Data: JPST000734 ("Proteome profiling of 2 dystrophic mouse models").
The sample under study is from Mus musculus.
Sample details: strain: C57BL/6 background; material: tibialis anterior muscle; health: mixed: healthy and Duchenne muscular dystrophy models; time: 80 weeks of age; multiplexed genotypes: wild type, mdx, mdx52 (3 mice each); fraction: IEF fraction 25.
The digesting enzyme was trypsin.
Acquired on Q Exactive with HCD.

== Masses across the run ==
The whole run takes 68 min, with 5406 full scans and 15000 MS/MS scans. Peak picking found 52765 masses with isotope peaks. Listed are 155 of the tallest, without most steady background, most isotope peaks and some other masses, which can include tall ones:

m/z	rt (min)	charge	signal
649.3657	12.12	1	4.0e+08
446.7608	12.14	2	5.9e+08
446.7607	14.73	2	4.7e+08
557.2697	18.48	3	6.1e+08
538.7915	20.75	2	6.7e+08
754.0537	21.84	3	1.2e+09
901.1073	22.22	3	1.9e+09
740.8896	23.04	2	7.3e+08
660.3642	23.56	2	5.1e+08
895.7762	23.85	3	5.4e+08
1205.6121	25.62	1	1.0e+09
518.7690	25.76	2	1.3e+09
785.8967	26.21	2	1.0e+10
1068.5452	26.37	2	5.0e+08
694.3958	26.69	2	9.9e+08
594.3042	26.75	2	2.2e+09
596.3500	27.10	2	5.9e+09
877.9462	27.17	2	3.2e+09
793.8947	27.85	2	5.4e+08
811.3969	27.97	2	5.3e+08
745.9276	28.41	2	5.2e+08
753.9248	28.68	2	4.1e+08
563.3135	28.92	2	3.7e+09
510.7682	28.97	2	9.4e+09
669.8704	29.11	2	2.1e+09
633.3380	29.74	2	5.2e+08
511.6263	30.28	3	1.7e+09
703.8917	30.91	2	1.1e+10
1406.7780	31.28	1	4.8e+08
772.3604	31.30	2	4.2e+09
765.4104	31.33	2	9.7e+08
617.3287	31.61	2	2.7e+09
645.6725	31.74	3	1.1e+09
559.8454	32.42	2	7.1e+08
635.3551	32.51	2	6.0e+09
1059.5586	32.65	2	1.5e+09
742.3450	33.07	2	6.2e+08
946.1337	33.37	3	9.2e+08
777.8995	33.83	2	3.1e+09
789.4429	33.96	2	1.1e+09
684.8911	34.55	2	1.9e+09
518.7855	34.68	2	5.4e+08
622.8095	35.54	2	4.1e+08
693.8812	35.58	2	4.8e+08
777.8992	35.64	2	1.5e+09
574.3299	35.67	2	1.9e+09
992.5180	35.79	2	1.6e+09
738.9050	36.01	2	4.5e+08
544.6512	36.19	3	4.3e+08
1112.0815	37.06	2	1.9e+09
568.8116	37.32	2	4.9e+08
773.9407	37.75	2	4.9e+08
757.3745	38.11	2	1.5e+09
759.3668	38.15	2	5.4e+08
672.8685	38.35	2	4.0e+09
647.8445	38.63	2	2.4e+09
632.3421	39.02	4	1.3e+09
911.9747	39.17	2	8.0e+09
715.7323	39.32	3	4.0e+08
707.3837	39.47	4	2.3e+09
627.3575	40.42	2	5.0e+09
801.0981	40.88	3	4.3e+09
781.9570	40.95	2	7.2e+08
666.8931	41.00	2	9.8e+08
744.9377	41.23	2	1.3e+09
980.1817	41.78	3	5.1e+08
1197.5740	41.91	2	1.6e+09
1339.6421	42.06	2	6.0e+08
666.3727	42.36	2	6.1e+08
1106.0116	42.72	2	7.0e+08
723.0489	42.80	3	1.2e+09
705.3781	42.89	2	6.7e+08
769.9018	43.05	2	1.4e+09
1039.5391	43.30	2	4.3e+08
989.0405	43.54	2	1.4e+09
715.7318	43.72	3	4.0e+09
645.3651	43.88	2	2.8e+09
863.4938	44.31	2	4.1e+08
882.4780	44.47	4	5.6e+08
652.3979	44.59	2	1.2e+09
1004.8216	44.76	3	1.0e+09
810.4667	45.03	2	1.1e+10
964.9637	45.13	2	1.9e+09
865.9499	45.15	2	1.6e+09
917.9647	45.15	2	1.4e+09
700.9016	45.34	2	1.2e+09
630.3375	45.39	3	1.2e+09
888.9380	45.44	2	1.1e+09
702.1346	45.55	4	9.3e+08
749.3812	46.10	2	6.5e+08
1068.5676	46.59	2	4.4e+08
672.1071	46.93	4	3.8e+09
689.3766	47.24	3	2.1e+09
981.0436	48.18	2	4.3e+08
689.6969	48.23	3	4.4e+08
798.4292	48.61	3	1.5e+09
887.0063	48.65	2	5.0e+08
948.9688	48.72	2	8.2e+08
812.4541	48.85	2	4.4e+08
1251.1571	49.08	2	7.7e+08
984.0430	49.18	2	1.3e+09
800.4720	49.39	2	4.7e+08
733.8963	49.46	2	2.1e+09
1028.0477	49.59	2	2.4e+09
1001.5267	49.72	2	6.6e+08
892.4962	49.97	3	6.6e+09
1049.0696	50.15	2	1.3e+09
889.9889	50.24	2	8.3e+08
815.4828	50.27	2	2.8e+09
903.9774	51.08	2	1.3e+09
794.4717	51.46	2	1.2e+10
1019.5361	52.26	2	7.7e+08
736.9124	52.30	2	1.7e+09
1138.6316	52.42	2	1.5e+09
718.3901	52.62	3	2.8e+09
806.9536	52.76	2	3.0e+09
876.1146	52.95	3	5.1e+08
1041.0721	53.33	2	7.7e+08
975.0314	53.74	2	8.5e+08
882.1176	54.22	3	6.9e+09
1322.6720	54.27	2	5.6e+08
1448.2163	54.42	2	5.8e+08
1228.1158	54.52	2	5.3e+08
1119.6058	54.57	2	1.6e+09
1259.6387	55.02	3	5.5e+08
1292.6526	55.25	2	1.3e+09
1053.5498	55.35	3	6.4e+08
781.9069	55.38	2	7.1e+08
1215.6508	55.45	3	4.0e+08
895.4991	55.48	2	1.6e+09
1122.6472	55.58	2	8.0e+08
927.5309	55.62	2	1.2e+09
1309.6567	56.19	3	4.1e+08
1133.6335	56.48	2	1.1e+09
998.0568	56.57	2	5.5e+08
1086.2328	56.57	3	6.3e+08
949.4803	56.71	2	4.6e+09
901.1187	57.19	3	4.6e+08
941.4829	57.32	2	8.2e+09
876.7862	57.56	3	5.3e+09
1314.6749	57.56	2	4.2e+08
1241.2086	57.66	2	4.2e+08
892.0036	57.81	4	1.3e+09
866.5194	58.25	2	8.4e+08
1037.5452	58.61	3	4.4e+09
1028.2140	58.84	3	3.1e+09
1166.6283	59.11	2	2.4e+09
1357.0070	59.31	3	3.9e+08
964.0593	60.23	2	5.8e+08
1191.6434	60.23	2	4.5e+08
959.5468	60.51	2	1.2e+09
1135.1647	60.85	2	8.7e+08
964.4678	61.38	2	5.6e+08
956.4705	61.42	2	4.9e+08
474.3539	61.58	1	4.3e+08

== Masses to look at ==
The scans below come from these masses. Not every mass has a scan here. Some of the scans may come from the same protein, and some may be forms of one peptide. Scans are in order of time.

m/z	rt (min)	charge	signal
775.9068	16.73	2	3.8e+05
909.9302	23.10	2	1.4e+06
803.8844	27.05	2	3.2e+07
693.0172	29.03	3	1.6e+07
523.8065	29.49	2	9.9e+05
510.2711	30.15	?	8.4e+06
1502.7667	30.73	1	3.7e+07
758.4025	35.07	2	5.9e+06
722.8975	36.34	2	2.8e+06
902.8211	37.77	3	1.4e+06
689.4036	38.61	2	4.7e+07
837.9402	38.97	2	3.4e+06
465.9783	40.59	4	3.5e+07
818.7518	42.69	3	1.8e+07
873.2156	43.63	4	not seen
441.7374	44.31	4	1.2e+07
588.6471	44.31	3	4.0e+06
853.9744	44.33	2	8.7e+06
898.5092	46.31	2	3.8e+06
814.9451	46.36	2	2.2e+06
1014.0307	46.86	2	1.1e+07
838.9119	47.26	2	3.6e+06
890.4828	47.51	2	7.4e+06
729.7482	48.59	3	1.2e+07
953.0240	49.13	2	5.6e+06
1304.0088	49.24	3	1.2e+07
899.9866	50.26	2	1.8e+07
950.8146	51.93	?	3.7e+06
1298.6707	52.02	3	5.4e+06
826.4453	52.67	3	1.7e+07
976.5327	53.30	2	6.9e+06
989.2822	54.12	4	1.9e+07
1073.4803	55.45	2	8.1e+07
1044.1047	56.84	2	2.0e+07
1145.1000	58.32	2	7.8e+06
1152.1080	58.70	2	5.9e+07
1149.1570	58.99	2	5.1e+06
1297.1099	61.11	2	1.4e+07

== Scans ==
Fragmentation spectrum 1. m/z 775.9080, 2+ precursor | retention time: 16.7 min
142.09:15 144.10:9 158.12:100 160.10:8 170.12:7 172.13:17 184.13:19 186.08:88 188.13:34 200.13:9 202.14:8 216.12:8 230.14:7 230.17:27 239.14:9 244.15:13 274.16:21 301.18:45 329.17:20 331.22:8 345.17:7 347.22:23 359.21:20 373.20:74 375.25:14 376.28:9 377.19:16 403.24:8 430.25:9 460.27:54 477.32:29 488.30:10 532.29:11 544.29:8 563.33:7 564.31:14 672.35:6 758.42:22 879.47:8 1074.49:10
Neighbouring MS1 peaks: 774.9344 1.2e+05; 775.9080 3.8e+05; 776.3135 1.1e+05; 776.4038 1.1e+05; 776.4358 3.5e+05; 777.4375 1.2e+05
Leading candidate: [+229.1629]-EANQGTEDTK[+229.1629]
Conf.: 0.90
Not ruled out: none close
Protein: Kelch-like protein 40 (Klhl40, Q9D783)
Fragment ions: [(230.17, "whole tag"), (331.22, "a1"), (359.21, "b1"), (376.28, "y1"), (430.25, "b2"), (477.32, "y2"), (544.29, "b3"), (672.35, "b4"), (879.47, "y6"), (1074.49, "b8")]

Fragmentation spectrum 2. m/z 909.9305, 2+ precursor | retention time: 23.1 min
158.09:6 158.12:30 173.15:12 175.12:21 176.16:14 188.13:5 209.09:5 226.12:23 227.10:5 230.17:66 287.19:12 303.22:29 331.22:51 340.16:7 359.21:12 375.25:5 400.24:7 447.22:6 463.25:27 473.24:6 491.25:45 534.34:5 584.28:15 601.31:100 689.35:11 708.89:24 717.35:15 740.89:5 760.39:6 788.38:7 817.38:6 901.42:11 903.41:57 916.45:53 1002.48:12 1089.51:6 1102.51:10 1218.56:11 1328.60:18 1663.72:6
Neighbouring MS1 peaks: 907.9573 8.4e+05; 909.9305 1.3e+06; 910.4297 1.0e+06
Leading candidate: [+229.1629]-TC[+57.0215]PEADVSEPQNSR
Conf.: 0.99
Not ruled out: none close
Protein: Protein phosphatase EYA4 (Eya4, Q9Z191)
Fragment ions: [(158.09, "y1-NH3"), (175.12, "y1"), (209.09, "PE-H2O internal"), (226.12, "PQ internal"), (227.10, "PE internal"), (230.17, "whole tag"), (303.22, "a1"), (331.22, "b1"), (340.16, "PQN internal"), (463.25, "a2"), (473.24, "b2-H2O"), (491.25, "b2"), (584.28, "y5-NH3"), (601.31, "y5"), (689.35, "a4"), (717.35, "b4"), (760.39, "a5"), (788.38, "b5"), (817.38, "y7"), (901.42, "prec-NH3²⁺"), (903.41, "b6"), (916.45, "y8"), (1002.48, "b7"), (1089.51, "b8"), (1102.51, "y10"), (1218.56, "b9"), (1328.60, "y12")]

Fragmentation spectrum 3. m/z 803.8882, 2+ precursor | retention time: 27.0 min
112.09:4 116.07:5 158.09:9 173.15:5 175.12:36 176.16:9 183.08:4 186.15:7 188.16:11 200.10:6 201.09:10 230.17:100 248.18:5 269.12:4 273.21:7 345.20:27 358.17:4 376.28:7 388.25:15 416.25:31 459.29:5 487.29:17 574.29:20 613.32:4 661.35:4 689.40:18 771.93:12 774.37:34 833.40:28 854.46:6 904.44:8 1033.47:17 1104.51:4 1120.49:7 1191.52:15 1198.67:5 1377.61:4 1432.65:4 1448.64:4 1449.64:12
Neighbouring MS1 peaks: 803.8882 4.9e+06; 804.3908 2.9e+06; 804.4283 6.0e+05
Leading candidate: [+229.1629]-WASSGDAEAQAER
Conf.: 0.99
Not ruled out: none close
Protein: Kelch-like protein 40 (Klhl40, Q9D783)
Fragment ions: [(112.09, "imm(R-NH3)"), (158.09, "y1-NH3"), (175.12, "y1"), (183.08, "AE-H2O internal"), (200.10, "AQ internal"), (201.09, "AE internal"), (230.17, "whole tag"), (358.17, "y3-NH3"), (388.25, "a1"), (416.25, "b1"), (459.29, "a2"), (487.29, "b2"), (574.29, "y5"), (661.35, "b4"), (774.37, "y7"), (833.40, "b6"), (904.44, "b7"), (1033.47, "b8"), (1104.51, "b9"), (1120.49, "y11"), (1191.52, "y12"), (1432.65, "b12")]

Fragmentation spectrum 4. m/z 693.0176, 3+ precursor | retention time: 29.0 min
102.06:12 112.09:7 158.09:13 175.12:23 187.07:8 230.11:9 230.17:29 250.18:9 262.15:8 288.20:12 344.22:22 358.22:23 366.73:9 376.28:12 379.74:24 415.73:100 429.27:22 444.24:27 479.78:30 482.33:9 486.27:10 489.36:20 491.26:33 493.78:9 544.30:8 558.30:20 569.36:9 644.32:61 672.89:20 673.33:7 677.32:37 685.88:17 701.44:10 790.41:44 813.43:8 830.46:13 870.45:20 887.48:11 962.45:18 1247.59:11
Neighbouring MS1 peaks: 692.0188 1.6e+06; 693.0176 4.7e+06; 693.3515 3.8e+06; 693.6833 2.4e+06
Leading candidate: [+229.1629]-LRSEDGVEGDLGETQSR
Conf.: 0.99
Not ruled out: none close
Protein: AHNAK nucleoprotein (Ahnak, E9Q616)
Fragment ions: [(102.06, "imm(E)"), (112.09, "imm(R-NH3)"), (158.09, "y1-NH3"), (175.12, "y1"), (187.07, "EG internal"), (230.11, "TQ internal"), (230.17, "whole tag"), (250.18, "b2²⁺"), (262.15, "y2"), (358.22, "b4²⁺"), (415.73, "b5²⁺"), (444.24, "b6²⁺"), (482.33, "b2-NH3"), (491.26, "y4"), (493.78, "b7²⁺"), (558.30, "b8²⁺"), (569.36, "b3-NH3"), (644.32, "b10²⁺"), (677.32, "y6"), (790.41, "y7"), (813.43, "b5-NH3"), (830.46, "b5"), (870.45, "b6-NH3"), (887.48, "b6"), (962.45, "y9"), (1247.59, "y12")]

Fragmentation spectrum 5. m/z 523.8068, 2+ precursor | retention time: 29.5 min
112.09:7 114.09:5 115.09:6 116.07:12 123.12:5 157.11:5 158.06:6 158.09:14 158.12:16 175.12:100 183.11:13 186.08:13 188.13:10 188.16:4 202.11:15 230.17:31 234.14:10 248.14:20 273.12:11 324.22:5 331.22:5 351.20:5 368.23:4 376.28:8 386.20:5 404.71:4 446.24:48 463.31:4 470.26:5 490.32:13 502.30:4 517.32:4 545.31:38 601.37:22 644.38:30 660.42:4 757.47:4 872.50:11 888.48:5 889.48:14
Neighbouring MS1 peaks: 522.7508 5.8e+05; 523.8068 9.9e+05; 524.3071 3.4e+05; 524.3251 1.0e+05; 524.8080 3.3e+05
Leading candidate: [+229.1629]-TDVVIDR
Conf.: 0.99
Not ruled out: none close
Protein: Normal mucosa of esophagus-specific gene 1 protein (Nmes1, Q810Q5)
Fragment ions: [(112.09, "imm(R-NH3)"), (157.11, "y1-H2O"), (158.09, "y1-NH3"), (175.12, "y1"), (230.17, "whole tag"), (273.12, "y2-NH3"), (331.22, "b1"), (386.20, "y3-NH3"), (446.24, "b2"), (502.30, "y4"), (517.32, "a3"), (545.31, "b3"), (601.37, "y5"), (644.38, "b4"), (757.47, "b5"), (872.50, "b6")]

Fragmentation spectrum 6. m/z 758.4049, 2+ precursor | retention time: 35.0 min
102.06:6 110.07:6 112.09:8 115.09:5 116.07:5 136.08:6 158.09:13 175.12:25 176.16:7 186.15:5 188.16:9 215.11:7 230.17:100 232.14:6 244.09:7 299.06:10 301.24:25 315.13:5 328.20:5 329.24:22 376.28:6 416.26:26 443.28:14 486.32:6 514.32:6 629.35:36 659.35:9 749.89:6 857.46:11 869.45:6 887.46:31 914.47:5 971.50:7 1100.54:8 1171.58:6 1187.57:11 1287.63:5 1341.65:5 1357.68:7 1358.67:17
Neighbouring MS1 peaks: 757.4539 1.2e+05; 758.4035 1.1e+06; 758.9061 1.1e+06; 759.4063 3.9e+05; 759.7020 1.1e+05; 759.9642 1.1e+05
Leading candidate: [+229.1629]-VNADEVGGEALGR
Conf.: 0.99
Not ruled out: none close
Protein: Beta-globin (Hbbt1, A8DUK2)
Fragment ions: [(102.06, "imm(E)"), (112.09, "imm(R-NH3)"), (158.09, "y1-NH3"), (175.12, "y1"), (215.11, "y2-NH3"), (230.17, "whole tag"), (232.14, "y2"), (244.09, "GGE internal"), (301.24, "a1"), (315.13, "GGEA internal"), (328.20, "y3-NH3"), (329.24, "b1"), (416.26, "y4"), (443.28, "b2"), (486.32, "a3"), (514.32, "b3"), (629.35, "b4"), (659.35, "y7"), (749.89, "prec-NH3²⁺"), (857.46, "b6"), (869.45, "y9-H2O"), (887.46, "y9"), (914.47, "b7"), (971.50, "b8"), (1100.54, "b9"), (1171.58, "b10"), (1187.57, "y12")]

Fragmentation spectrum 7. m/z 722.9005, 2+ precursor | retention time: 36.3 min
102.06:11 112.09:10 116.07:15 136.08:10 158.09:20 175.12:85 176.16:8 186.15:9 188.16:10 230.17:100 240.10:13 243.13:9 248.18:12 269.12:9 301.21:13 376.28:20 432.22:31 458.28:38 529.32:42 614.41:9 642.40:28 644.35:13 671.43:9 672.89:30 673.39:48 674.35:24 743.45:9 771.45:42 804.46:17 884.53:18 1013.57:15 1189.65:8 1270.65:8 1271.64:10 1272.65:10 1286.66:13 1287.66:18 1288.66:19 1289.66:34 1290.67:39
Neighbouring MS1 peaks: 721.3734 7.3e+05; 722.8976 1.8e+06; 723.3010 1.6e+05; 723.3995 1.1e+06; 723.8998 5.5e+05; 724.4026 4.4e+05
Leading candidate: [+229.1629]-K[+100.0160]ALELEQER
Conf.: 0.90
Not ruled out: none close
Protein: Radixin (Rdx, P26043)
Fragment ions: [(102.06, "imm(E)"), (112.09, "imm(R-NH3)"), (158.09, "y1-NH3"), (175.12, "y1"), (230.17, "whole tag"), (243.13, "LE internal"), (432.22, "y3"), (458.28, "b1"), (529.32, "b2"), (614.41, "a3"), (642.40, "b3"), (674.35, "y5"), (743.45, "a4"), (771.45, "b4"), (884.53, "b5"), (1013.57, "b6")]

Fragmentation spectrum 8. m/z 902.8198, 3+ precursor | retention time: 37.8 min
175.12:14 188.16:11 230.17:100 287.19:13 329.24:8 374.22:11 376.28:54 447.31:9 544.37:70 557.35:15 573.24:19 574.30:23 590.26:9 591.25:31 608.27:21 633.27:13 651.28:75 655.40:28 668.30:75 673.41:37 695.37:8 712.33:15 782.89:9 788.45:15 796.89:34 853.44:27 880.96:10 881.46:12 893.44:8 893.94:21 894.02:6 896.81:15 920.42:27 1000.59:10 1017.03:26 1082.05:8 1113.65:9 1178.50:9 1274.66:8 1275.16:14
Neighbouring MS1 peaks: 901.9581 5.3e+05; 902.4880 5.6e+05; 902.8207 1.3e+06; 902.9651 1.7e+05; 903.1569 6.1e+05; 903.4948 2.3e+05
Leading candidate: [+229.1629]-GSAEGSSDEEGK[+229.1629]LVIDEPAK[+229.1629] isolated at M+1
Conf.: 0.99
Not ruled out: none close
Protein: Hepatoma-derived growth factor (Hdgf, P51859)
Fragment ions: [(230.17, "whole tag"), (287.19, "b1"), (374.22, "b2"), (376.28, "y1"), (447.31, "y2"), (544.37, "y3"), (574.30, "b4"), (655.40, "y4-H2O"), (673.41, "y4"), (796.89, "b12²⁺"), (853.44, "b13²⁺"), (896.81, "prec-NH3³⁺"), (920.42, "b8"), (1000.59, "y7"), (1017.03, "b16²⁺"), (1178.50, "b10")]

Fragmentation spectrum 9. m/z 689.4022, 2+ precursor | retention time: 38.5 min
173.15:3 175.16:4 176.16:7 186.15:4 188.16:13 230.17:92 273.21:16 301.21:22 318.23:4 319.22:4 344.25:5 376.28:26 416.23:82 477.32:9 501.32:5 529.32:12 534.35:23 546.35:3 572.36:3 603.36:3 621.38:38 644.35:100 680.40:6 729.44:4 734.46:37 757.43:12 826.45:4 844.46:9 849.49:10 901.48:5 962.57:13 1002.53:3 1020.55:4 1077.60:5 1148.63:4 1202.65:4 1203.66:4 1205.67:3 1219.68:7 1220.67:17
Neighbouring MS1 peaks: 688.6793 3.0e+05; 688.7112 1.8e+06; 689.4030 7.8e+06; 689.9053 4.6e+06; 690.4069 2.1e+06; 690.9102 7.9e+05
Leading candidate: [+229.1629]-ADLDISGTK[+229.1629]
Conf.: 0.99
Not ruled out: none close
Protein: AHNAK nucleoprotein (Ahnak, E9Q616)
Fragment ions: [(230.17, "whole tag"), (273.21, "a1"), (301.21, "b1"), (376.28, "y1"), (416.23, "b2"), (477.32, "y2"), (501.32, "a3"), (529.32, "b3"), (534.35, "y3"), (603.36, "y4-H2O"), (621.38, "y4"), (644.35, "b4"), (680.40, "prec-H2O²⁺"), (729.44, "a5"), (734.46, "y5"), (757.43, "b5"), (826.45, "b6-H2O"), (844.46, "b6"), (849.49, "y6"), (901.48, "b7"), (962.57, "y7"), (1002.53, "b8"), (1077.60, "y8")]

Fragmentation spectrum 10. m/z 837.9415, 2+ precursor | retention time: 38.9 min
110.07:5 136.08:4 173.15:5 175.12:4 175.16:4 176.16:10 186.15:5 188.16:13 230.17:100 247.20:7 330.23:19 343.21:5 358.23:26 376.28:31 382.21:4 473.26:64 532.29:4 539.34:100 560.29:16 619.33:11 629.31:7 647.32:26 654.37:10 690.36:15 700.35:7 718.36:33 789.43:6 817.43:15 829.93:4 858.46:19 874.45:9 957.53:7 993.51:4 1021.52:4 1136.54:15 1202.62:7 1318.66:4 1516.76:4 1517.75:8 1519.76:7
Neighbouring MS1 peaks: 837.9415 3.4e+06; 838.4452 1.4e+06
Leading candidate: [+229.1629]-QDSSAVGFDYK[+229.1629]
Conf.: 0.99
Not ruled out: none close
Protein: Src substrate cortactin (Cttn, Q60598)
Fragment ions: [(136.08, "imm(Y)"), (230.17, "whole tag"), (330.23, "a1"), (358.23, "b1"), (376.28, "y1"), (473.26, "b2"), (532.29, "a3"), (539.34, "y2"), (560.29, "b3"), (619.33, "a4"), (629.31, "b4-H2O"), (647.32, "b4"), (654.37, "y3"), (690.36, "a5"), (700.35, "b5-H2O"), (718.36, "b5"), (789.43, "a6"), (817.43, "b6"), (858.46, "y5"), (874.45, "b7"), (957.53, "y6"), (993.51, "a8"), (1021.52, "b8"), (1136.54, "b9"), (1202.62, "y9")]

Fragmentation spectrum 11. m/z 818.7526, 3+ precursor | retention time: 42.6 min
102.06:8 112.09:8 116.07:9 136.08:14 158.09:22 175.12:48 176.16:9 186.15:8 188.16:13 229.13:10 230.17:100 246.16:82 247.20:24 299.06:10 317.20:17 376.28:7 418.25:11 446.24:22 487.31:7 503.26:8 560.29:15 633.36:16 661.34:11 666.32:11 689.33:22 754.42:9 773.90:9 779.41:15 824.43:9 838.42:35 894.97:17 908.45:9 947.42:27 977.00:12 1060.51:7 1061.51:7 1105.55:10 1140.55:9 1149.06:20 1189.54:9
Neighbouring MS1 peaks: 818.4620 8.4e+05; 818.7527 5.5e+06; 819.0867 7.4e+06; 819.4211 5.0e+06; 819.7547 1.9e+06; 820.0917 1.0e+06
Leading candidate: [+229.1629]-SENEEELEK[+229.1629]ELYQEAR
Conf.: 0.99
Not ruled out: none close
Protein: Metaxin-1 (Mtx1, P47802)
Fragment ions: [(102.06, "imm(E)"), (112.09, "imm(R-NH3)"), (136.08, "imm(Y)"), (158.09, "y1-NH3"), (175.12, "y1"), (229.13, "y2-NH3"), (230.17, "whole tag"), (246.16, "y2"), (317.20, "b1"), (418.25, "a2"), (446.24, "b2"), (487.31, "EK[+229.1629] internal"), (503.26, "y4"), (560.29, "b3"), (633.36, "y8²⁺"), (661.34, "a4"), (666.32, "y5"), (689.33, "b4"), (754.42, "y10²⁺"), (773.90, "b9²⁺"), (779.41, "y6"), (838.42, "b10²⁺"), (894.97, "b11²⁺"), (908.45, "y7"), (947.42, "b6"), (1060.51, "b7"), (1061.51, "b7 isotope"), (1189.54, "b8")]

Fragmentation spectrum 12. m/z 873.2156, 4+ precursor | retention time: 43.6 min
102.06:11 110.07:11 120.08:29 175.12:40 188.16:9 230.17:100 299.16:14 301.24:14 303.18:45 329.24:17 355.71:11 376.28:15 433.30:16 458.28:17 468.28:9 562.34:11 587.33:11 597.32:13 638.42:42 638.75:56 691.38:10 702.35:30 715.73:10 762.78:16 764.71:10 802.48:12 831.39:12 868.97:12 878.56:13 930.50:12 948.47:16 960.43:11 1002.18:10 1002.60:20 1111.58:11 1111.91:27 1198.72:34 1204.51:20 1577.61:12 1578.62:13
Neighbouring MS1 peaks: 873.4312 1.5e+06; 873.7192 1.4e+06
Leading candidate: [+229.1629]-VEEDEEEDEEDK[+229.1629]K[+229.1629]PVSLSTQVVLR
Conf.: 0.99
Not ruled out: none close
Protein: SNF-related serine/threonine-protein kinase (Snrk, Q8VDU5)
Fragment ions: [(102.06, "imm(E)"), (175.12, "y1"), (230.17, "whole tag"), (301.24, "a1"), (329.24, "b1"), (458.28, "b2"), (587.33, "b3"), (638.42, "y13³⁺"), (638.75, "y13³⁺ isotope"), (702.35, "b4"), (762.78, "y16³⁺"), (764.71, "b13³⁺"), (802.48, "y7"), (831.39, "b5"), (960.43, "b6"), (1002.18, "b20³⁺"), (1002.60, "y9"), (1198.72, "y11"), (1204.51, "b8"), (1577.61, "b11"), (1578.62, "b11 isotope")]

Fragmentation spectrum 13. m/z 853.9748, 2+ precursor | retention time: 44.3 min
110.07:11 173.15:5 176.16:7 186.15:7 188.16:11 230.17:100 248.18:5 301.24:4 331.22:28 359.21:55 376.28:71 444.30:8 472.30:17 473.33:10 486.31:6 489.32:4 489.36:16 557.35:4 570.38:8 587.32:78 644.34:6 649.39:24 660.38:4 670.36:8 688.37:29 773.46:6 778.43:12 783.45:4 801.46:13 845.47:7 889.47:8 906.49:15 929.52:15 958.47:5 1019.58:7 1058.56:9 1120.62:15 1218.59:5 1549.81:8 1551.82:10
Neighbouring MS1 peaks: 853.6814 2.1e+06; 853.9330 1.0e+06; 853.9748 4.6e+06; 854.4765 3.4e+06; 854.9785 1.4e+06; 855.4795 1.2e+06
Leading candidate: [+229.1629]-ELDTIQEC[+57.0215]IK[+229.1629]
Conf.: 0.99
Not ruled out: none close
Protein: Uveal autoantigen with coiled-coil domains and ankyrin repeats (Uaca, Q8CGB3)
Fragment ions: [(230.17, "whole tag"), (331.22, "a1"), (359.21, "b1"), (376.28, "y1"), (444.30, "a2"), (472.30, "b2"), (489.36, "y2"), (587.32, "b3"), (649.39, "y3"), (660.38, "a4"), (670.36, "b4-H2O"), (688.37, "b4"), (773.46, "a5"), (778.43, "y4"), (783.45, "b5-H2O"), (801.46, "b5"), (845.47, "prec-NH3²⁺"), (889.47, "y5-NH3"), (906.49, "y5"), (929.52, "b6"), (1019.58, "y6"), (1058.56, "b7"), (1120.62, "y7"), (1218.59, "b8")]

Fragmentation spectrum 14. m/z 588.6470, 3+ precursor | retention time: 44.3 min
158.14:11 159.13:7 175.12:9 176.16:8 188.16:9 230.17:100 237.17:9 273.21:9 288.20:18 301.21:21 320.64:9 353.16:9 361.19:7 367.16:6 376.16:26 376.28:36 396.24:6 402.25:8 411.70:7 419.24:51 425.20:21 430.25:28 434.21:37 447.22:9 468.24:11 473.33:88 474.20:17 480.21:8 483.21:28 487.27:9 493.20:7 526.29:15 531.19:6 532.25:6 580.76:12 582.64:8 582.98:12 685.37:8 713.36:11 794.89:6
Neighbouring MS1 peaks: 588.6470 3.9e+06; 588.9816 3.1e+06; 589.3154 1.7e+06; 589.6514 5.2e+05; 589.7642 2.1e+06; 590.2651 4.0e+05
Leading candidate: [+229.1629]-AEGPEVDVNLPK[+229.1629] plus a calcium ion in place of two protons (+37.947 Da), site not determined
Conf.: 0.90
Not ruled out: none close
Protein: AHNAK nucleoprotein (Ahnak, E9Q616)
Fragment ions: [(230.17, "whole tag"), (237.17, "y2²⁺"), (273.21, "a1"), (301.21, "b1"), (376.28, "y1"), (402.25, "a2"), (430.25, "b2"), (468.24, "y6-NH3²⁺"), (473.33, "y2"), (487.27, "b3"), (526.29, "y7²⁺"), (582.64, "prec-H2O³⁺"), (582.98, "prec-NH3³⁺"), (685.37, "a5"), (713.36, "b5")]

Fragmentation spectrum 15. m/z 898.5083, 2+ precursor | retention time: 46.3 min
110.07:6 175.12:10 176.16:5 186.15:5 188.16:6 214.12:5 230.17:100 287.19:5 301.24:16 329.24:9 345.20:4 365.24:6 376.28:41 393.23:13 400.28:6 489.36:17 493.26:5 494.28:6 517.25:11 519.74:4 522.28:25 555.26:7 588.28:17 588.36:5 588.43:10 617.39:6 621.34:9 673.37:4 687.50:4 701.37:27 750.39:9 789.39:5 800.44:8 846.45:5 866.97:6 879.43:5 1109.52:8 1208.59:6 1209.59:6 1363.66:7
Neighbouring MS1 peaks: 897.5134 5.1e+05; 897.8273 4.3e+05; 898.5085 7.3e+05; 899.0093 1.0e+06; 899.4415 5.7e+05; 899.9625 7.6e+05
Leading candidate: [+229.1629]-YEVEETEVVIK[+229.1629]
Conf.: 0.99
Not ruled out: none close
Protein: Caldesmon 1 (Cald1, E9QA16)
Fragment ions: [(230.17, "whole tag"), (365.24, "a1"), (376.28, "y1"), (393.23, "b1"), (489.36, "y2"), (494.28, "a2"), (522.28, "b2"), (588.43, "y3"), (621.34, "b3"), (687.50, "y4"), (750.39, "b4"), (879.43, "b5"), (1109.52, "b7"), (1208.59, "b8"), (1209.59, "b8 isotope")]

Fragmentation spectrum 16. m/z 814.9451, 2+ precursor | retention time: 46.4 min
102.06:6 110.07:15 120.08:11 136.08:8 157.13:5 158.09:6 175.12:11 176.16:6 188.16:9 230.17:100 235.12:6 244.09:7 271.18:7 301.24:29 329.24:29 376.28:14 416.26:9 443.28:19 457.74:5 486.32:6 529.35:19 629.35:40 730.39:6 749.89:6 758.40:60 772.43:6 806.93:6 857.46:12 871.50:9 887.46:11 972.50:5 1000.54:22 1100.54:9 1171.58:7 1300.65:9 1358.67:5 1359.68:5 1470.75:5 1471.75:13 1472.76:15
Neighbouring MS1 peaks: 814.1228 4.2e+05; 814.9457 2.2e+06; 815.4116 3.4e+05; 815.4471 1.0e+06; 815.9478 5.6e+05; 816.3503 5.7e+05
Against scan 6, the neutral mass is about 113.08 Da heavier. Shared peaks include that scan's b1, b2, b4, b6, b9 and b10. Moved by the same mass: that scan's y4 to 529.35 (y5 here), y7 to 772.43 (y8 here), y9 to 1000.54 (y10 here), y12 to 1300.65 (y13 here).
Leading candidate: [+229.1629]-VNADEVGGEALGRL
Conf.: 0.99
Not ruled out: none close
Protein: Beta-globin (Hbbt1, A8DUK2)
Fragment ions: [(102.06, "imm(E)"), (230.17, "whole tag"), (244.09, "GGE internal"), (271.18, "y2-NH3"), (301.24, "a1"), (329.24, "b1"), (443.28, "b2"), (486.32, "a3"), (529.35, "y5"), (629.35, "b4"), (772.43, "y8"), (857.46, "b6"), (871.50, "y9"), (1000.54, "y10"), (1100.54, "b9"), (1171.58, "b10"), (1300.65, "y13")]

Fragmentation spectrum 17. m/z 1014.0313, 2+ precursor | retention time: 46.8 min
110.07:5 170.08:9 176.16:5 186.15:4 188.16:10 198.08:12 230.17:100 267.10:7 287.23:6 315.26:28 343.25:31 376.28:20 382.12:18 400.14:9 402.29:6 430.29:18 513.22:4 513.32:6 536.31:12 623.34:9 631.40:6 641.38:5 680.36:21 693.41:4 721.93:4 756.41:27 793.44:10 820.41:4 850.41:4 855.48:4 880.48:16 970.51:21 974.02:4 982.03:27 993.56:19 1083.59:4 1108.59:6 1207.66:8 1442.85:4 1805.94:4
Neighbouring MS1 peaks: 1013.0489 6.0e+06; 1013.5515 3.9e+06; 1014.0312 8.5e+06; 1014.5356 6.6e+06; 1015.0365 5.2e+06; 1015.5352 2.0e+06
Leading candidate: [+229.1629]-ISM[+15.9949]QDVDLSLGSC[+57.0215]K[+229.1629]
Conf.: 0.99
Not ruled out: none close
Protein: AHNAK nucleoprotein (Ahnak, E9Q616)
Fragment ions: [(230.17, "whole tag"), (315.26, "a1"), (343.25, "b1"), (376.28, "y1"), (402.29, "a2"), (430.29, "b2"), (513.32, "b3-CH4SO"), (536.31, "y2"), (623.34, "y3"), (641.38, "b4-CH4SO"), (680.36, "y4"), (756.41, "b5-CH4SO"), (793.44, "y5"), (820.41, "b5"), (855.48, "b6-CH4SO"), (880.48, "y6"), (970.51, "b7-CH4SO"), (982.03, "prec-CH4SO²⁺"), (993.56, "y7"), (1083.59, "b8-CH4SO"), (1108.59, "y8"), (1207.66, "y9")]

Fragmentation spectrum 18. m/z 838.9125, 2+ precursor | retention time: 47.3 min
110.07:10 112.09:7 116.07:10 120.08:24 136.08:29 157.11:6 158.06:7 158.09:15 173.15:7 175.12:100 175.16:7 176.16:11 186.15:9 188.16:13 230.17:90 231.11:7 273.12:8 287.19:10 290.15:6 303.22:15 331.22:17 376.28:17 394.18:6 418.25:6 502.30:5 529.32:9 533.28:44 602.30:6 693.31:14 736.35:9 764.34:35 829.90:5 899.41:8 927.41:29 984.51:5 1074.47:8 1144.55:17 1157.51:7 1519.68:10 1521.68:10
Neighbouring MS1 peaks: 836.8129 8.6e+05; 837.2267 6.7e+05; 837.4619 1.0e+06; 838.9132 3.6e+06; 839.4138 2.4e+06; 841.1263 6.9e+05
Leading candidate: [+229.1629]-TSDC[+57.0215]AYFTLVDR
Conf.: 0.99
Not ruled out: none close
Protein: Sphingomyelin phosphodiesterase 4 (Smpd4, Q6ZPR5)
Fragment ions: [(112.09, "imm(R-NH3)"), (120.08, "imm(F)"), (136.08, "imm(Y)"), (157.11, "y1-H2O"), (158.09, "y1-NH3"), (175.12, "y1"), (230.17, "whole tag"), (273.12, "y2-NH3"), (290.15, "y2"), (303.22, "a1"), (331.22, "b1"), (418.25, "b2"), (502.30, "y4"), (533.28, "b3"), (693.31, "b4"), (736.35, "a5"), (764.34, "b5"), (829.90, "prec-H2O²⁺"), (899.41, "a6"), (927.41, "b6"), (984.51, "y8"), (1074.47, "b7"), (1144.55, "y9"), (1157.51, "b8-H2O")]

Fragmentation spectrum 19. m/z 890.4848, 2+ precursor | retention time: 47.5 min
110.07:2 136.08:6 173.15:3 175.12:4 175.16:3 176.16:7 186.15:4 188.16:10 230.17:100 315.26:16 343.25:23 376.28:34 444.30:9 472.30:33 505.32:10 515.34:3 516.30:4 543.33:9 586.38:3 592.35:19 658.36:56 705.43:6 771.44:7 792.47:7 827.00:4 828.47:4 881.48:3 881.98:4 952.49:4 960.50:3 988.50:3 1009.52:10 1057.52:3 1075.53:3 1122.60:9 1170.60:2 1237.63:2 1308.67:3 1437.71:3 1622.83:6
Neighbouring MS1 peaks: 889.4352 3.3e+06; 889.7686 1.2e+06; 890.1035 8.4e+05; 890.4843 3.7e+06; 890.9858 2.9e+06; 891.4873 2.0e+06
Leading candidate: [+229.1629]-LEADLGC[+57.0215]SLSEK[+229.1629]
Conf.: 0.99
Not ruled out: none close
Protein: Golgin subfamily A member 4 (Golga4, Q91VW5)
Fragment ions: [(230.17, "whole tag"), (315.26, "a1"), (343.25, "b1"), (376.28, "y1"), (444.30, "a2"), (472.30, "b2"), (505.32, "y2"), (515.34, "a3"), (543.33, "b3"), (592.35, "y3"), (658.36, "b4"), (705.43, "y4"), (771.44, "b5"), (792.47, "y5"), (828.47, "b6"), (881.48, "prec-H2O²⁺"), (881.98, "prec-NH3²⁺"), (952.49, "y6"), (960.50, "a7"), (988.50, "b7"), (1009.52, "y7"), (1057.52, "b8-H2O"), (1075.53, "b8"), (1122.60, "y8"), (1170.60, "b9-H2O"), (1237.63, "y9"), (1308.67, "y10"), (1437.71, "y11")]

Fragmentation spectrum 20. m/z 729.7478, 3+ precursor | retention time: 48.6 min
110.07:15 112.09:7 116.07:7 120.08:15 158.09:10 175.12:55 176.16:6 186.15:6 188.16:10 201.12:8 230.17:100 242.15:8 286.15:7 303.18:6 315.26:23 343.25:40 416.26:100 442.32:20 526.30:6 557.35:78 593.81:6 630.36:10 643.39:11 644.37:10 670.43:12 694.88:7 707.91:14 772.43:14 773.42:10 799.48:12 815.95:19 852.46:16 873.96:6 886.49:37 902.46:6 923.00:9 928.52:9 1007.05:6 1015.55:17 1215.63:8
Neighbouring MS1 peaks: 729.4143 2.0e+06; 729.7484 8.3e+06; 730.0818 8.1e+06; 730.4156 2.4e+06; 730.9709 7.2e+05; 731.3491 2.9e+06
Leading candidate: [+229.1629]-LVDIEEK[+229.1629]EELDLQR
Conf.: 0.99
Not ruled out: none close
Protein: Ras GTPase-activating protein 4 (Rasa4, Q6PFQ7)
Fragment ions: [(112.09, "imm(R-NH3)"), (158.09, "y1-NH3"), (175.12, "y1"), (230.17, "whole tag"), (242.15, "LQ internal"), (286.15, "y2-NH3"), (303.18, "y2"), (315.26, "a1"), (343.25, "b1"), (416.26, "y3"), (442.32, "b2"), (557.35, "b3"), (630.36, "y8²⁺"), (643.39, "b7²⁺"), (644.37, "y5"), (670.43, "b4"), (694.88, "y9²⁺"), (707.91, "b8²⁺"), (772.43, "b9²⁺"), (773.42, "y6"), (799.48, "b5"), (815.95, "y11²⁺"), (886.49, "b11²⁺"), (902.46, "y7"), (923.00, "y13²⁺"), (928.52, "b6")]

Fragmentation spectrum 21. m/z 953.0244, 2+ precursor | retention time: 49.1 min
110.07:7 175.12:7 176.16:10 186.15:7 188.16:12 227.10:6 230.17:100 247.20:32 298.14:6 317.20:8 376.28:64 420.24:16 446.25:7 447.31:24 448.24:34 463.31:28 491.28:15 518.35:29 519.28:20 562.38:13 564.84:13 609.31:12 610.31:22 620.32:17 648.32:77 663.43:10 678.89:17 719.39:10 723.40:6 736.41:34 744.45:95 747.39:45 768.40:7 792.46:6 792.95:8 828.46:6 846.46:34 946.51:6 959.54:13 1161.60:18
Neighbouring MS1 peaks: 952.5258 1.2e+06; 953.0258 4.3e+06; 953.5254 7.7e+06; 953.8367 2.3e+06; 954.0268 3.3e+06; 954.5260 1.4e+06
Leading candidate: [+229.1629]-W[+31.9898]AEVVLSDPEAAK[+229.1629]
Conf.: 0.90
Not ruled out: none close
Protein: Lysosomal acid glucosylceramidase (Gba1, P17439)
Fragment ions: [(227.10, "PE internal"), (230.17, "whole tag"), (298.14, "PEA internal"), (376.28, "y1"), (420.24, "a1"), (447.31, "y2"), (448.24, "b1"), (491.28, "a2"), (518.35, "y3"), (519.28, "b2"), (620.32, "a3"), (648.32, "b3"), (719.39, "a4"), (744.45, "y5"), (747.39, "b4"), (846.46, "b5"), (946.51, "y7"), (959.54, "b6"), (1161.60, "b8")]

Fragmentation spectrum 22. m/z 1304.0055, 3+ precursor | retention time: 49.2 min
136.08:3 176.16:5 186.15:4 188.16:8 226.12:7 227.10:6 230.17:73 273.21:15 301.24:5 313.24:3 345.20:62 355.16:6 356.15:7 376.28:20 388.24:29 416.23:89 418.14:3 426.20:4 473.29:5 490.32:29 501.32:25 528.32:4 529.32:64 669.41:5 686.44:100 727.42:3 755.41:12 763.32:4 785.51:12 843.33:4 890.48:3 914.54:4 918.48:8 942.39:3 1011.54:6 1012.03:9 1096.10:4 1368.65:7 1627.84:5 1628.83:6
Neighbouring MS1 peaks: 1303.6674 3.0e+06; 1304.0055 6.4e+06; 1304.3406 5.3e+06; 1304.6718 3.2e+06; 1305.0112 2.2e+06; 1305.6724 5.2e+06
Leading candidate: [+229.1629]-DALPEYSTFDVNM[+15.9949]K[+229.1629]PVPQEAC[+57.0215]QEVPVNK[+229.1629] isolated at M+1
Conf.: 0.70
Not ruled out: [+229.1629]-DALPEYSTFDVNMK[+229.1629]P[+15.9949]VPQEAC[+57.0215]QEVPVNK[+229.1629] isolated at M+1 (confidence 0.10); [+229.1629]-DALPEYSTFDVN[+0.9840]M[+15.9949]K[+229.1629]PVPQEAC[+57.0215]QEVPVNK[+229.1629] (confidence 0.05)
Protein: Large ribosomal subunit protein bL19m (Mrpl19, Q9D338)
Fragment ions, assuming the first: [(136.08, "imm(Y)"), (226.12, "PQ internal"), (227.10, "PE internal"), (230.17, "whole tag"), (345.20, "b1"), (355.16, "PQE internal"), (376.28, "y1"), (388.24, "a2"), (416.23, "b2"), (418.14, "C[+57.0215]QE internal"), (426.20, "PQEA internal"), (473.29, "y2-NH3"), (490.32, "y2"), (501.32, "a3"), (529.32, "b3"), (669.41, "y4-NH3"), (686.44, "y4"), (727.42, "a5"), (755.41, "b5"), (785.51, "y5"), (890.48, "a6"), (914.54, "y6"), (918.48, "b6"), (1368.65, "b10"), (1627.84, "y12"), (1628.83, "y12 isotope")]

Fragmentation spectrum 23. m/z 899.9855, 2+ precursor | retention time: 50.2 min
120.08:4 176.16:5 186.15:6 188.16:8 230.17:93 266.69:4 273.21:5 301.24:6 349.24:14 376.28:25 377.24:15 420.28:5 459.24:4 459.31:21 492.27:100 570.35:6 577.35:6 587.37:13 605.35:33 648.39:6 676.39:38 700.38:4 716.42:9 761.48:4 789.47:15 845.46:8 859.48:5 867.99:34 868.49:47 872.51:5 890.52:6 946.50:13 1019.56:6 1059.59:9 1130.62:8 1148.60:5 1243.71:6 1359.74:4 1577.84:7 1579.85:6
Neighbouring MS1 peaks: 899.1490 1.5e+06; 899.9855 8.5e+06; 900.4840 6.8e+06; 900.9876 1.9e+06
Leading candidate: [+229.1629]-FDLALTEEQM[+15.9949]K[+229.1629]
Conf.: 0.99
Not ruled out: none close
Protein: Large ribosomal subunit protein bL19m (Mrpl19, Q9D338)
Fragment ions: [(120.08, "imm(F)"), (230.17, "whole tag"), (349.24, "a1"), (376.28, "y1"), (377.24, "b1"), (459.31, "y2-CH4SO"), (492.27, "b2"), (577.35, "a3"), (587.37, "y3-CH4SO"), (605.35, "b3"), (648.39, "a4"), (676.39, "b4"), (761.48, "a5"), (789.47, "b5"), (845.46, "y5-CH4SO"), (867.99, "prec-CH4SO²⁺"), (868.49, "prec-CH4SO²⁺ isotope"), (872.51, "b6-H2O"), (890.52, "b6"), (946.50, "y6-CH4SO"), (1019.56, "b7"), (1059.59, "y7-CH4SO"), (1130.62, "y8-CH4SO"), (1148.60, "b8"), (1243.71, "y9-CH4SO")]

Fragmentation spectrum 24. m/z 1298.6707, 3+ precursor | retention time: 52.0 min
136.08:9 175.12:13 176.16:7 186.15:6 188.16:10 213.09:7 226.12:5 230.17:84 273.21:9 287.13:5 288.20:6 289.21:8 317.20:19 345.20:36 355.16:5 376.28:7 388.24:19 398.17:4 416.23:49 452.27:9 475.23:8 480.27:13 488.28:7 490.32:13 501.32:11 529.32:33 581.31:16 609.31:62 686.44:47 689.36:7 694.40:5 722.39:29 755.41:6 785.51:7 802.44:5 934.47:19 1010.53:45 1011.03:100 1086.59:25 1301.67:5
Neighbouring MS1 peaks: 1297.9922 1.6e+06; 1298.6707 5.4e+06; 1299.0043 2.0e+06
Leading candidate: [+229.1629]-DALPEYSTFDVN[+0.9840]MK[+229.1629]PVPQEAC[+57.0215]QEVPVNK[+229.1629]
Conf.: 0.50
Not ruled out: [+229.1629]-DALPEYSTFDVNMK[+229.1629]PVPQ[+0.9840]EAC[+57.0215]QEVPVNK[+229.1629] (confidence 0.15); [+229.1629]-DALPEYSTFDVNMK[+229.1629]PVPQEAC[+57.0215]QEVPVNK[+229.1629] isolated at M+1 (confidence 0.10); [+229.1629]-DALPEYSTFDVNMK[+229.1629]PVPQEAC[+57.0215]Q[+0.9840]EVPVNK[+229.1629] (confidence 0.10)
The extra dalton could be deamidation or an isotope peak.
Protein: Large ribosomal subunit protein bL19m (Mrpl19, Q9D338)
Fragment ions, assuming the first: [(136.08, "imm(Y)"), (230.17, "whole tag"), (317.20, "a1"), (345.20, "b1"), (355.16, "PQE internal"), (376.28, "y1"), (388.24, "a2"), (416.23, "b2"), (490.32, "y2"), (501.32, "a3"), (529.32, "b3"), (686.44, "y4"), (755.41, "b5"), (785.51, "y5")]

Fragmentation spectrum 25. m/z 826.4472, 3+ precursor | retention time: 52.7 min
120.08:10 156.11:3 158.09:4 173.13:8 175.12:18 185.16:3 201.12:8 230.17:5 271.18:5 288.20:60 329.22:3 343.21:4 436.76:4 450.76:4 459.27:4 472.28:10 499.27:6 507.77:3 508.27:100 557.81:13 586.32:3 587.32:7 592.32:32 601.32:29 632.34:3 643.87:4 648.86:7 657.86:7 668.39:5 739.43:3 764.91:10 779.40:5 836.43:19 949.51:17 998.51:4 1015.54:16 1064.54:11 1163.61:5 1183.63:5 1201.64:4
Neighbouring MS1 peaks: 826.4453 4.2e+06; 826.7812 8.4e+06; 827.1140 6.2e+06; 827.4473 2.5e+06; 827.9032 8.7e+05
Leading candidate: [+229.1629]-LRGEAGSDVSLVDLGFQTDLR
Conf.: 0.99
Not ruled out: none close
Protein: Choline transporter-like protein 2 (Slc44a2, Q8BY89)
Fragment ions: [(120.08, "imm(F)"), (158.09, "y1-NH3"), (173.13, "SL-CO internal"), (175.12, "y1"), (201.12, "SL internal"), (230.17, "whole tag"), (271.18, "y2-NH3"), (288.20, "y2"), (343.21, "b4²⁺"), (450.76, "b7²⁺"), (499.27, "b8-H2O²⁺"), (508.27, "b8²⁺"), (557.81, "b9²⁺"), (592.32, "b10-H2O²⁺"), (601.32, "b10²⁺"), (632.34, "y5"), (648.86, "b11-H2O²⁺"), (657.86, "b11²⁺"), (668.39, "b4-NH3"), (739.43, "b5-NH3"), (764.91, "b13²⁺"), (779.40, "y6"), (836.43, "y7"), (949.51, "y8"), (998.51, "b8-NH3"), (1015.54, "b8"), (1064.54, "y9"), (1163.61, "y10"), (1183.63, "b10-H2O"), (1201.64, "b10")]

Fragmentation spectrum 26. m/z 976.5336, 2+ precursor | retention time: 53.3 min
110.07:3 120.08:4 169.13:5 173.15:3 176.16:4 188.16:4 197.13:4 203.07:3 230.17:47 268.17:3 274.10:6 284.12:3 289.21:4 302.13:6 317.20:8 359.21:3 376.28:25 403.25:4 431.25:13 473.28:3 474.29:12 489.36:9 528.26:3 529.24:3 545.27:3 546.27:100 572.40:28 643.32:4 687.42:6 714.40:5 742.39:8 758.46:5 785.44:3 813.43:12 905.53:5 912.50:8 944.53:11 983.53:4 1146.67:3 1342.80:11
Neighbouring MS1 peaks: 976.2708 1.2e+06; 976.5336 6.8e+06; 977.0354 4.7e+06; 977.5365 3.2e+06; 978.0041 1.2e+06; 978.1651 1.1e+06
Leading candidate: [+229.1629]-SNDPVAVAFADM[+15.9949]LK[+229.1629]
Conf.: 0.99
Not ruled out: none close
Protein: Tropomodulin-3 (Tmod3, Q9JHJ0)
Fragment ions: [(120.08, "imm(F)"), (169.13, "PV-CO internal"), (197.13, "PV internal"), (230.17, "whole tag"), (268.17, "PVA internal"), (289.21, "a1"), (317.20, "b1"), (376.28, "y1"), (403.25, "a2"), (431.25, "b2"), (489.36, "y2"), (528.26, "b3-H2O"), (529.24, "b3-NH3"), (546.27, "b3"), (572.40, "y3-CH4SO"), (643.32, "b4"), (687.42, "y4-CH4SO"), (714.40, "a5"), (742.39, "b5"), (758.46, "y5-CH4SO"), (785.44, "a6"), (813.43, "b6"), (905.53, "y6-CH4SO"), (912.50, "b7"), (944.53, "prec-CH4SO²⁺"), (983.53, "b8"), (1146.67, "y9-CH4SO"), (1342.80, "y11-CH4SO")]

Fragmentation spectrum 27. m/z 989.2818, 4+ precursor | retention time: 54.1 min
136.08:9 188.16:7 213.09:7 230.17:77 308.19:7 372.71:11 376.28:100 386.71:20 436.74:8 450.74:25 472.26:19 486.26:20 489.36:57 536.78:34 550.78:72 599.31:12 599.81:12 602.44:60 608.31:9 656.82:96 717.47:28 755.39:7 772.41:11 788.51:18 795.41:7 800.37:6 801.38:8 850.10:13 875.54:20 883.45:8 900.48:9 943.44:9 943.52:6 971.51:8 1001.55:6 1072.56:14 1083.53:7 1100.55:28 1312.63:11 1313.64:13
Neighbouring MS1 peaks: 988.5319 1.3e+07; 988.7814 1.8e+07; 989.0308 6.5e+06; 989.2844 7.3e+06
Leading candidate: unidentified
Some peaks fit a peptide that may have been co-isolated: [+229.1629]-QREEQAEPDGTEVADK[+229.1629]AAYLTSLNSADLLK[+229.1629] [z=4] - y1 376.28, y2 489.36, y3 602.44, y4 717.47, y5 788.51, y6 875.54, b5 900.48, b6 971.51, b7 1100.55, b9 1312.63

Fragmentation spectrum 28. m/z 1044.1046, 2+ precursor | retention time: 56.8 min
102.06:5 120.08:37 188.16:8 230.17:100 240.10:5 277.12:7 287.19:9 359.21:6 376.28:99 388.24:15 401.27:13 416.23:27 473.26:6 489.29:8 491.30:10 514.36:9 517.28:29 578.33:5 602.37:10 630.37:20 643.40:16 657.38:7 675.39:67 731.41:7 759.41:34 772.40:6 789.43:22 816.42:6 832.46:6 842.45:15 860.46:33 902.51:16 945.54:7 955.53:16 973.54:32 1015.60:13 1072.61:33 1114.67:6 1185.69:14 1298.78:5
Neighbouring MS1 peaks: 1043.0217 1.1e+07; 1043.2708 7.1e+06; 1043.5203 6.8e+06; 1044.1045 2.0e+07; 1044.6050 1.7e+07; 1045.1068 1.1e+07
Leading candidate: [+229.1629]-GETLETLVLLNPSDK[+229.1629]
Conf.: 0.99
Not ruled out: none close
Protein: Microtubule-associated protein 1S (Map1s, Q8C052)
Fragment ions: [(102.06, "imm(E)"), (230.17, "whole tag"), (287.19, "b1"), (376.28, "y1"), (388.24, "a2"), (416.23, "b2"), (489.29, "a3"), (491.30, "y2"), (517.28, "b3"), (578.33, "y3"), (602.37, "a4"), (630.37, "b4"), (657.38, "y4-H2O"), (675.39, "y4"), (731.41, "a5"), (759.41, "b5"), (772.40, "y5-NH3"), (789.43, "y5"), (832.46, "a6"), (842.45, "b6-H2O"), (860.46, "b6"), (902.51, "y6"), (945.54, "a7"), (955.53, "b7-H2O"), (973.54, "b7"), (1015.60, "y7"), (1072.61, "b8"), (1114.67, "y8"), (1185.69, "b9"), (1298.78, "b10")]

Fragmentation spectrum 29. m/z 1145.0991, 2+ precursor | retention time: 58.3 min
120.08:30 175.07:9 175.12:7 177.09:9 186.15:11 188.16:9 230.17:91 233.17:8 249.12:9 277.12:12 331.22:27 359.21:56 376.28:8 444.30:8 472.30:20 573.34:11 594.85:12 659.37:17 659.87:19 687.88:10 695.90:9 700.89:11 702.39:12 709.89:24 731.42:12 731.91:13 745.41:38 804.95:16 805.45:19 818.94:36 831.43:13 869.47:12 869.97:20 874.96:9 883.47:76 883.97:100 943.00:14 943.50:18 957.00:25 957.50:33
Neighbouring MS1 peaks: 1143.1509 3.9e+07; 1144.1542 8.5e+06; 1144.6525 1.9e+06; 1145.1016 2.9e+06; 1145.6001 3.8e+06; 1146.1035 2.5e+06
Leading candidate: [+229.1629]-ELTEEK[+229.1629]ETAFEFLSSA
Conf.: 0.99
Not ruled out: none close
Protein: Malate dehydrogenase, cytoplasmic (Mdh1, P14152)
Fragment ions: [(120.08, "imm(F)"), (175.07, "SS internal"), (177.09, "y2"), (230.17, "whole tag"), (249.12, "FE-CO internal"), (277.12, "FE internal"), (331.22, "a1"), (359.21, "b1"), (444.30, "a2"), (472.30, "b2"), (573.34, "b3"), (700.89, "b8-H2O²⁺"), (702.39, "b4"), (709.89, "b8²⁺"), (745.41, "b9²⁺"), (818.94, "b10²⁺"), (831.43, "b5"), (874.96, "b11-NH3²⁺"), (883.47, "b11²⁺"), (883.97, "b11²⁺ isotope"), (957.00, "b12²⁺"), (957.50, "b12²⁺ isotope")]

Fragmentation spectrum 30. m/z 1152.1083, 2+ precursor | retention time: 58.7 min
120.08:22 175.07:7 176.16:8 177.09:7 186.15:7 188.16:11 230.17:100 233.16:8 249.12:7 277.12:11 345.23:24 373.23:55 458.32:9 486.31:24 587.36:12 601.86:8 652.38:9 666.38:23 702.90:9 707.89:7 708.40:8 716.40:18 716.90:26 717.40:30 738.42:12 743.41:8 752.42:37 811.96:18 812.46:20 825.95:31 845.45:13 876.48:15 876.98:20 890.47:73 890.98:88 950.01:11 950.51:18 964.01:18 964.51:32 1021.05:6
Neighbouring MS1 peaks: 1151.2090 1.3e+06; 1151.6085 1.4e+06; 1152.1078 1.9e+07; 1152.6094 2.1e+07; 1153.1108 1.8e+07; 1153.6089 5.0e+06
Against scan 29, the neutral mass is about 14.02 Da heavier. The peaks in common include scan 29's y2. Moved by the same mass: scan 29's b1 to 373.23, b2 to 486.31, b3 to 587.36, b4 to 716.40, b5 to 845.45.
Leading candidate: [+229.1629]-E[+14.0157]LTEEK[+229.1629]ETAFEFLSSA
Conf.: 0.90
Not ruled out: none close
Protein: Malate dehydrogenase, cytoplasmic (Mdh1, P14152)
Fragment ions: [(120.08, "imm(F)"), (175.07, "SS internal"), (177.09, "y2"), (230.17, "whole tag"), (249.12, "FE-CO internal"), (277.12, "FE internal"), (345.23, "a1"), (373.23, "b1"), (458.32, "a2"), (486.31, "b2"), (587.36, "b3"), (707.89, "b8-H2O²⁺"), (708.40, "b8-H2O²⁺ isotope"), (716.40, "b4"), (716.90, "b8²⁺"), (717.40, "TEEK[+229.1629] internal"), (743.41, "b9-H2O²⁺"), (752.42, "b9²⁺"), (825.95, "b10²⁺"), (845.45, "b5"), (890.47, "b11²⁺"), (890.98, "b11²⁺ isotope"), (964.01, "b12²⁺"), (964.51, "b12²⁺ isotope")]

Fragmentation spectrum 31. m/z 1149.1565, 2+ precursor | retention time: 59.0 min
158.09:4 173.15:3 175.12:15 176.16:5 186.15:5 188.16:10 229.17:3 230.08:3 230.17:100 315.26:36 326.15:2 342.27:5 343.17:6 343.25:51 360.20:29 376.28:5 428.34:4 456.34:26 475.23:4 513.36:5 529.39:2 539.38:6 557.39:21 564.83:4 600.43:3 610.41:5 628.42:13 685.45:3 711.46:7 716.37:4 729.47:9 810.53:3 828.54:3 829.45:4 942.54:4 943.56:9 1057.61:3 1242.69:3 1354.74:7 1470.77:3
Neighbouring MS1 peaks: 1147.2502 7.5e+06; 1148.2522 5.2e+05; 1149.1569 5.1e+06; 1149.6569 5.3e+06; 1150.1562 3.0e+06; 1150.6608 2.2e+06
Leading candidate: [+229.1629]-ILTATVDNANILLQIDNAR
Conf.: 0.99
Not ruled out: none close
Protein: Keratin, type I cytoskeletal 17 (KRT17, Q04695, Homo sapiens) (or a close relative), a common contaminant
Fragment ions: [(158.09, "y1-NH3"), (175.12, "y1"), (230.08, "DN internal"), (230.17, "whole tag"), (315.26, "a1"), (343.17, "y3-NH3"), (343.25, "b1"), (360.20, "y3"), (428.34, "a2"), (456.34, "b2"), (475.23, "y4"), (529.39, "a3"), (539.38, "b3-H2O"), (557.39, "b3"), (600.43, "a4"), (610.41, "b4-H2O"), (628.42, "b4"), (711.46, "b5-H2O"), (716.37, "y6"), (729.47, "b5"), (810.53, "b6-H2O"), (828.54, "b6"), (829.45, "y7"), (942.54, "y8"), (943.56, "b7"), (1057.61, "b8"), (1242.69, "b10"), (1354.74, "y12")]

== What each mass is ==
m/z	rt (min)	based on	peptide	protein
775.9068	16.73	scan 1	[+229.1629]-EANQGTEDTK[+229.1629]	Klhl40
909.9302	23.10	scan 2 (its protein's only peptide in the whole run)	[+229.1629]-TC[+57.0215]PEADVSEPQNSR	Eya4 (rests on one peptide)
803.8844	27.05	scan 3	[+229.1629]-WASSGDAEAQAER	Klhl40
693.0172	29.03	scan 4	[+229.1629]-LRSEDGVEGDLGETQSR	Ahnak
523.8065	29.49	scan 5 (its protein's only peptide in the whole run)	[+229.1629]-TDVVIDR	Nmes1 (rests on one peptide)
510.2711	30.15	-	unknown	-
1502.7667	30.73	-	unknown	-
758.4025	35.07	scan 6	[+229.1629]-VNADEVGGEALGR	Hbbt1
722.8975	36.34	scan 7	[+229.1629]-K[+100.0160]ALELEQER	Rdx
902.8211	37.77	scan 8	[+229.1629]-GSAEGSSDEEGK[+229.1629]LVIDEPAK[+229.1629] isolated at M+1	Hdgf
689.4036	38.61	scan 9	[+229.1629]-ADLDISGTK[+229.1629]	Ahnak
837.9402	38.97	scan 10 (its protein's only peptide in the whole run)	[+229.1629]-QDSSAVGFDYK[+229.1629]	Cttn (rests on one peptide)
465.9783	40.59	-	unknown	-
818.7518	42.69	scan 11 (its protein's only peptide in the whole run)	[+229.1629]-SENEEELEK[+229.1629]ELYQEAR	Mtx1 (rests on one peptide)
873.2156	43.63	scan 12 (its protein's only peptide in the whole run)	[+229.1629]-VEEDEEEDEEDK[+229.1629]K[+229.1629]PVSLSTQVVLR	Snrk (rests on one peptide)
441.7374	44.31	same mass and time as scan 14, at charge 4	[+229.1629]-AEGPEVDVNLPK[+229.1629] with a calcium ion in place of two protons (+37.947 Da); the site is not settled	Ahnak
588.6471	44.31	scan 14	[+229.1629]-AEGPEVDVNLPK[+229.1629], carrying a calcium ion in place of two protons (+37.947 Da) at an undetermined site	Ahnak
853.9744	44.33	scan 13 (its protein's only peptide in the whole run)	[+229.1629]-ELDTIQEC[+57.0215]IK[+229.1629]	Uaca (rests on one peptide)
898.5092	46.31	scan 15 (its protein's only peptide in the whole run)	[+229.1629]-YEVEETEVVIK[+229.1629]	Cald1 (rests on one peptide)
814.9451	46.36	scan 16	[+229.1629]-VNADEVGGEALGRL	Hbbt1
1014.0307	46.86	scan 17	[+229.1629]-ISM[+15.9949]QDVDLSLGSC[+57.0215]K[+229.1629]	Ahnak
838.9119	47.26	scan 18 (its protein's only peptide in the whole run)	[+229.1629]-TSDC[+57.0215]AYFTLVDR	Smpd4 (rests on one peptide)
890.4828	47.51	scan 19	[+229.1629]-LEADLGC[+57.0215]SLSEK[+229.1629]	Golga4
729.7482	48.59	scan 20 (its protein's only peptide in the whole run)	[+229.1629]-LVDIEEK[+229.1629]EELDLQR	Rasa4 (rests on one peptide)
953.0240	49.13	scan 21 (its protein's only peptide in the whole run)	[+229.1629]-W[+31.9898]AEVVLSDPEAAK[+229.1629]	Gba1 (rests on one peptide)
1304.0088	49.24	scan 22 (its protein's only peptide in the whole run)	[+229.1629]-DALPEYSTFDVNM[+15.9949]K[+229.1629]PVPQEAC[+57.0215]QEVPVNK[+229.1629] isolated at M+1 (modification uncertain)	Mrpl19 (rests on one peptide)
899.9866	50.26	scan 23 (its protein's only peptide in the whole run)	[+229.1629]-FDLALTEEQM[+15.9949]K[+229.1629]	Mrpl19 (rests on one peptide)
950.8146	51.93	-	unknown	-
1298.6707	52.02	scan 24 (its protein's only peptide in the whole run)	[+229.1629]-DALPEYSTFDVN[+0.9840]MK[+229.1629]PVPQEAC[+57.0215]QEVPVNK[+229.1629] (uncertain)	Mrpl19 (rests on one peptide)
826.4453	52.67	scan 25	[+229.1629]-LRGEAGSDVSLVDLGFQTDLR	Slc44a2
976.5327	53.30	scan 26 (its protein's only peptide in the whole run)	[+229.1629]-SNDPVAVAFADM[+15.9949]LK[+229.1629]	Tmod3 (rests on one peptide)
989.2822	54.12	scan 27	unknown	-
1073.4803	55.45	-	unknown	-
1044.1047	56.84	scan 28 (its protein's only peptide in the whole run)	[+229.1629]-GETLETLVLLNPSDK[+229.1629]	Map1s (rests on one peptide)
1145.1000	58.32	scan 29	[+229.1629]-ELTEEK[+229.1629]ETAFEFLSSA	Mdh1
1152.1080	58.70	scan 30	[+229.1629]-E[+14.0157]LTEEK[+229.1629]ETAFEFLSSA	Mdh1
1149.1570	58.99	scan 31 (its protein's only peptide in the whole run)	[+229.1629]-ILTATVDNANILLQIDNAR	KRT17 of Homo sapiens (or a close relative), a contaminant (rests on one peptide)
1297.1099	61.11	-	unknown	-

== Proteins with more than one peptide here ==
- Scans 1 and 3: 2 peptides of Kelch-like protein 40 (Klhl40, Q9D783). These scans cover residues 201-213 and 284-293 of its 621 residues.
- Scans 4, 9, 14 and 17: 4 peptides of AHNAK nucleoprotein (Ahnak, E9Q616). These scans cover residues 134-150, 506-519 and 763-783 of its 5656 residues.
- Scans 6 and 16: 2 peptides of Beta-globin (Hbbt1, A8DUK2). These scans cover residues 19-32 of its 151 residues.
- Scans 22, 23 and 24: 2 peptides of Large ribosomal subunit protein bL19m (Mrpl19, Q9D338). These scans cover residues 192-219 and 245-255 of its 292 residues.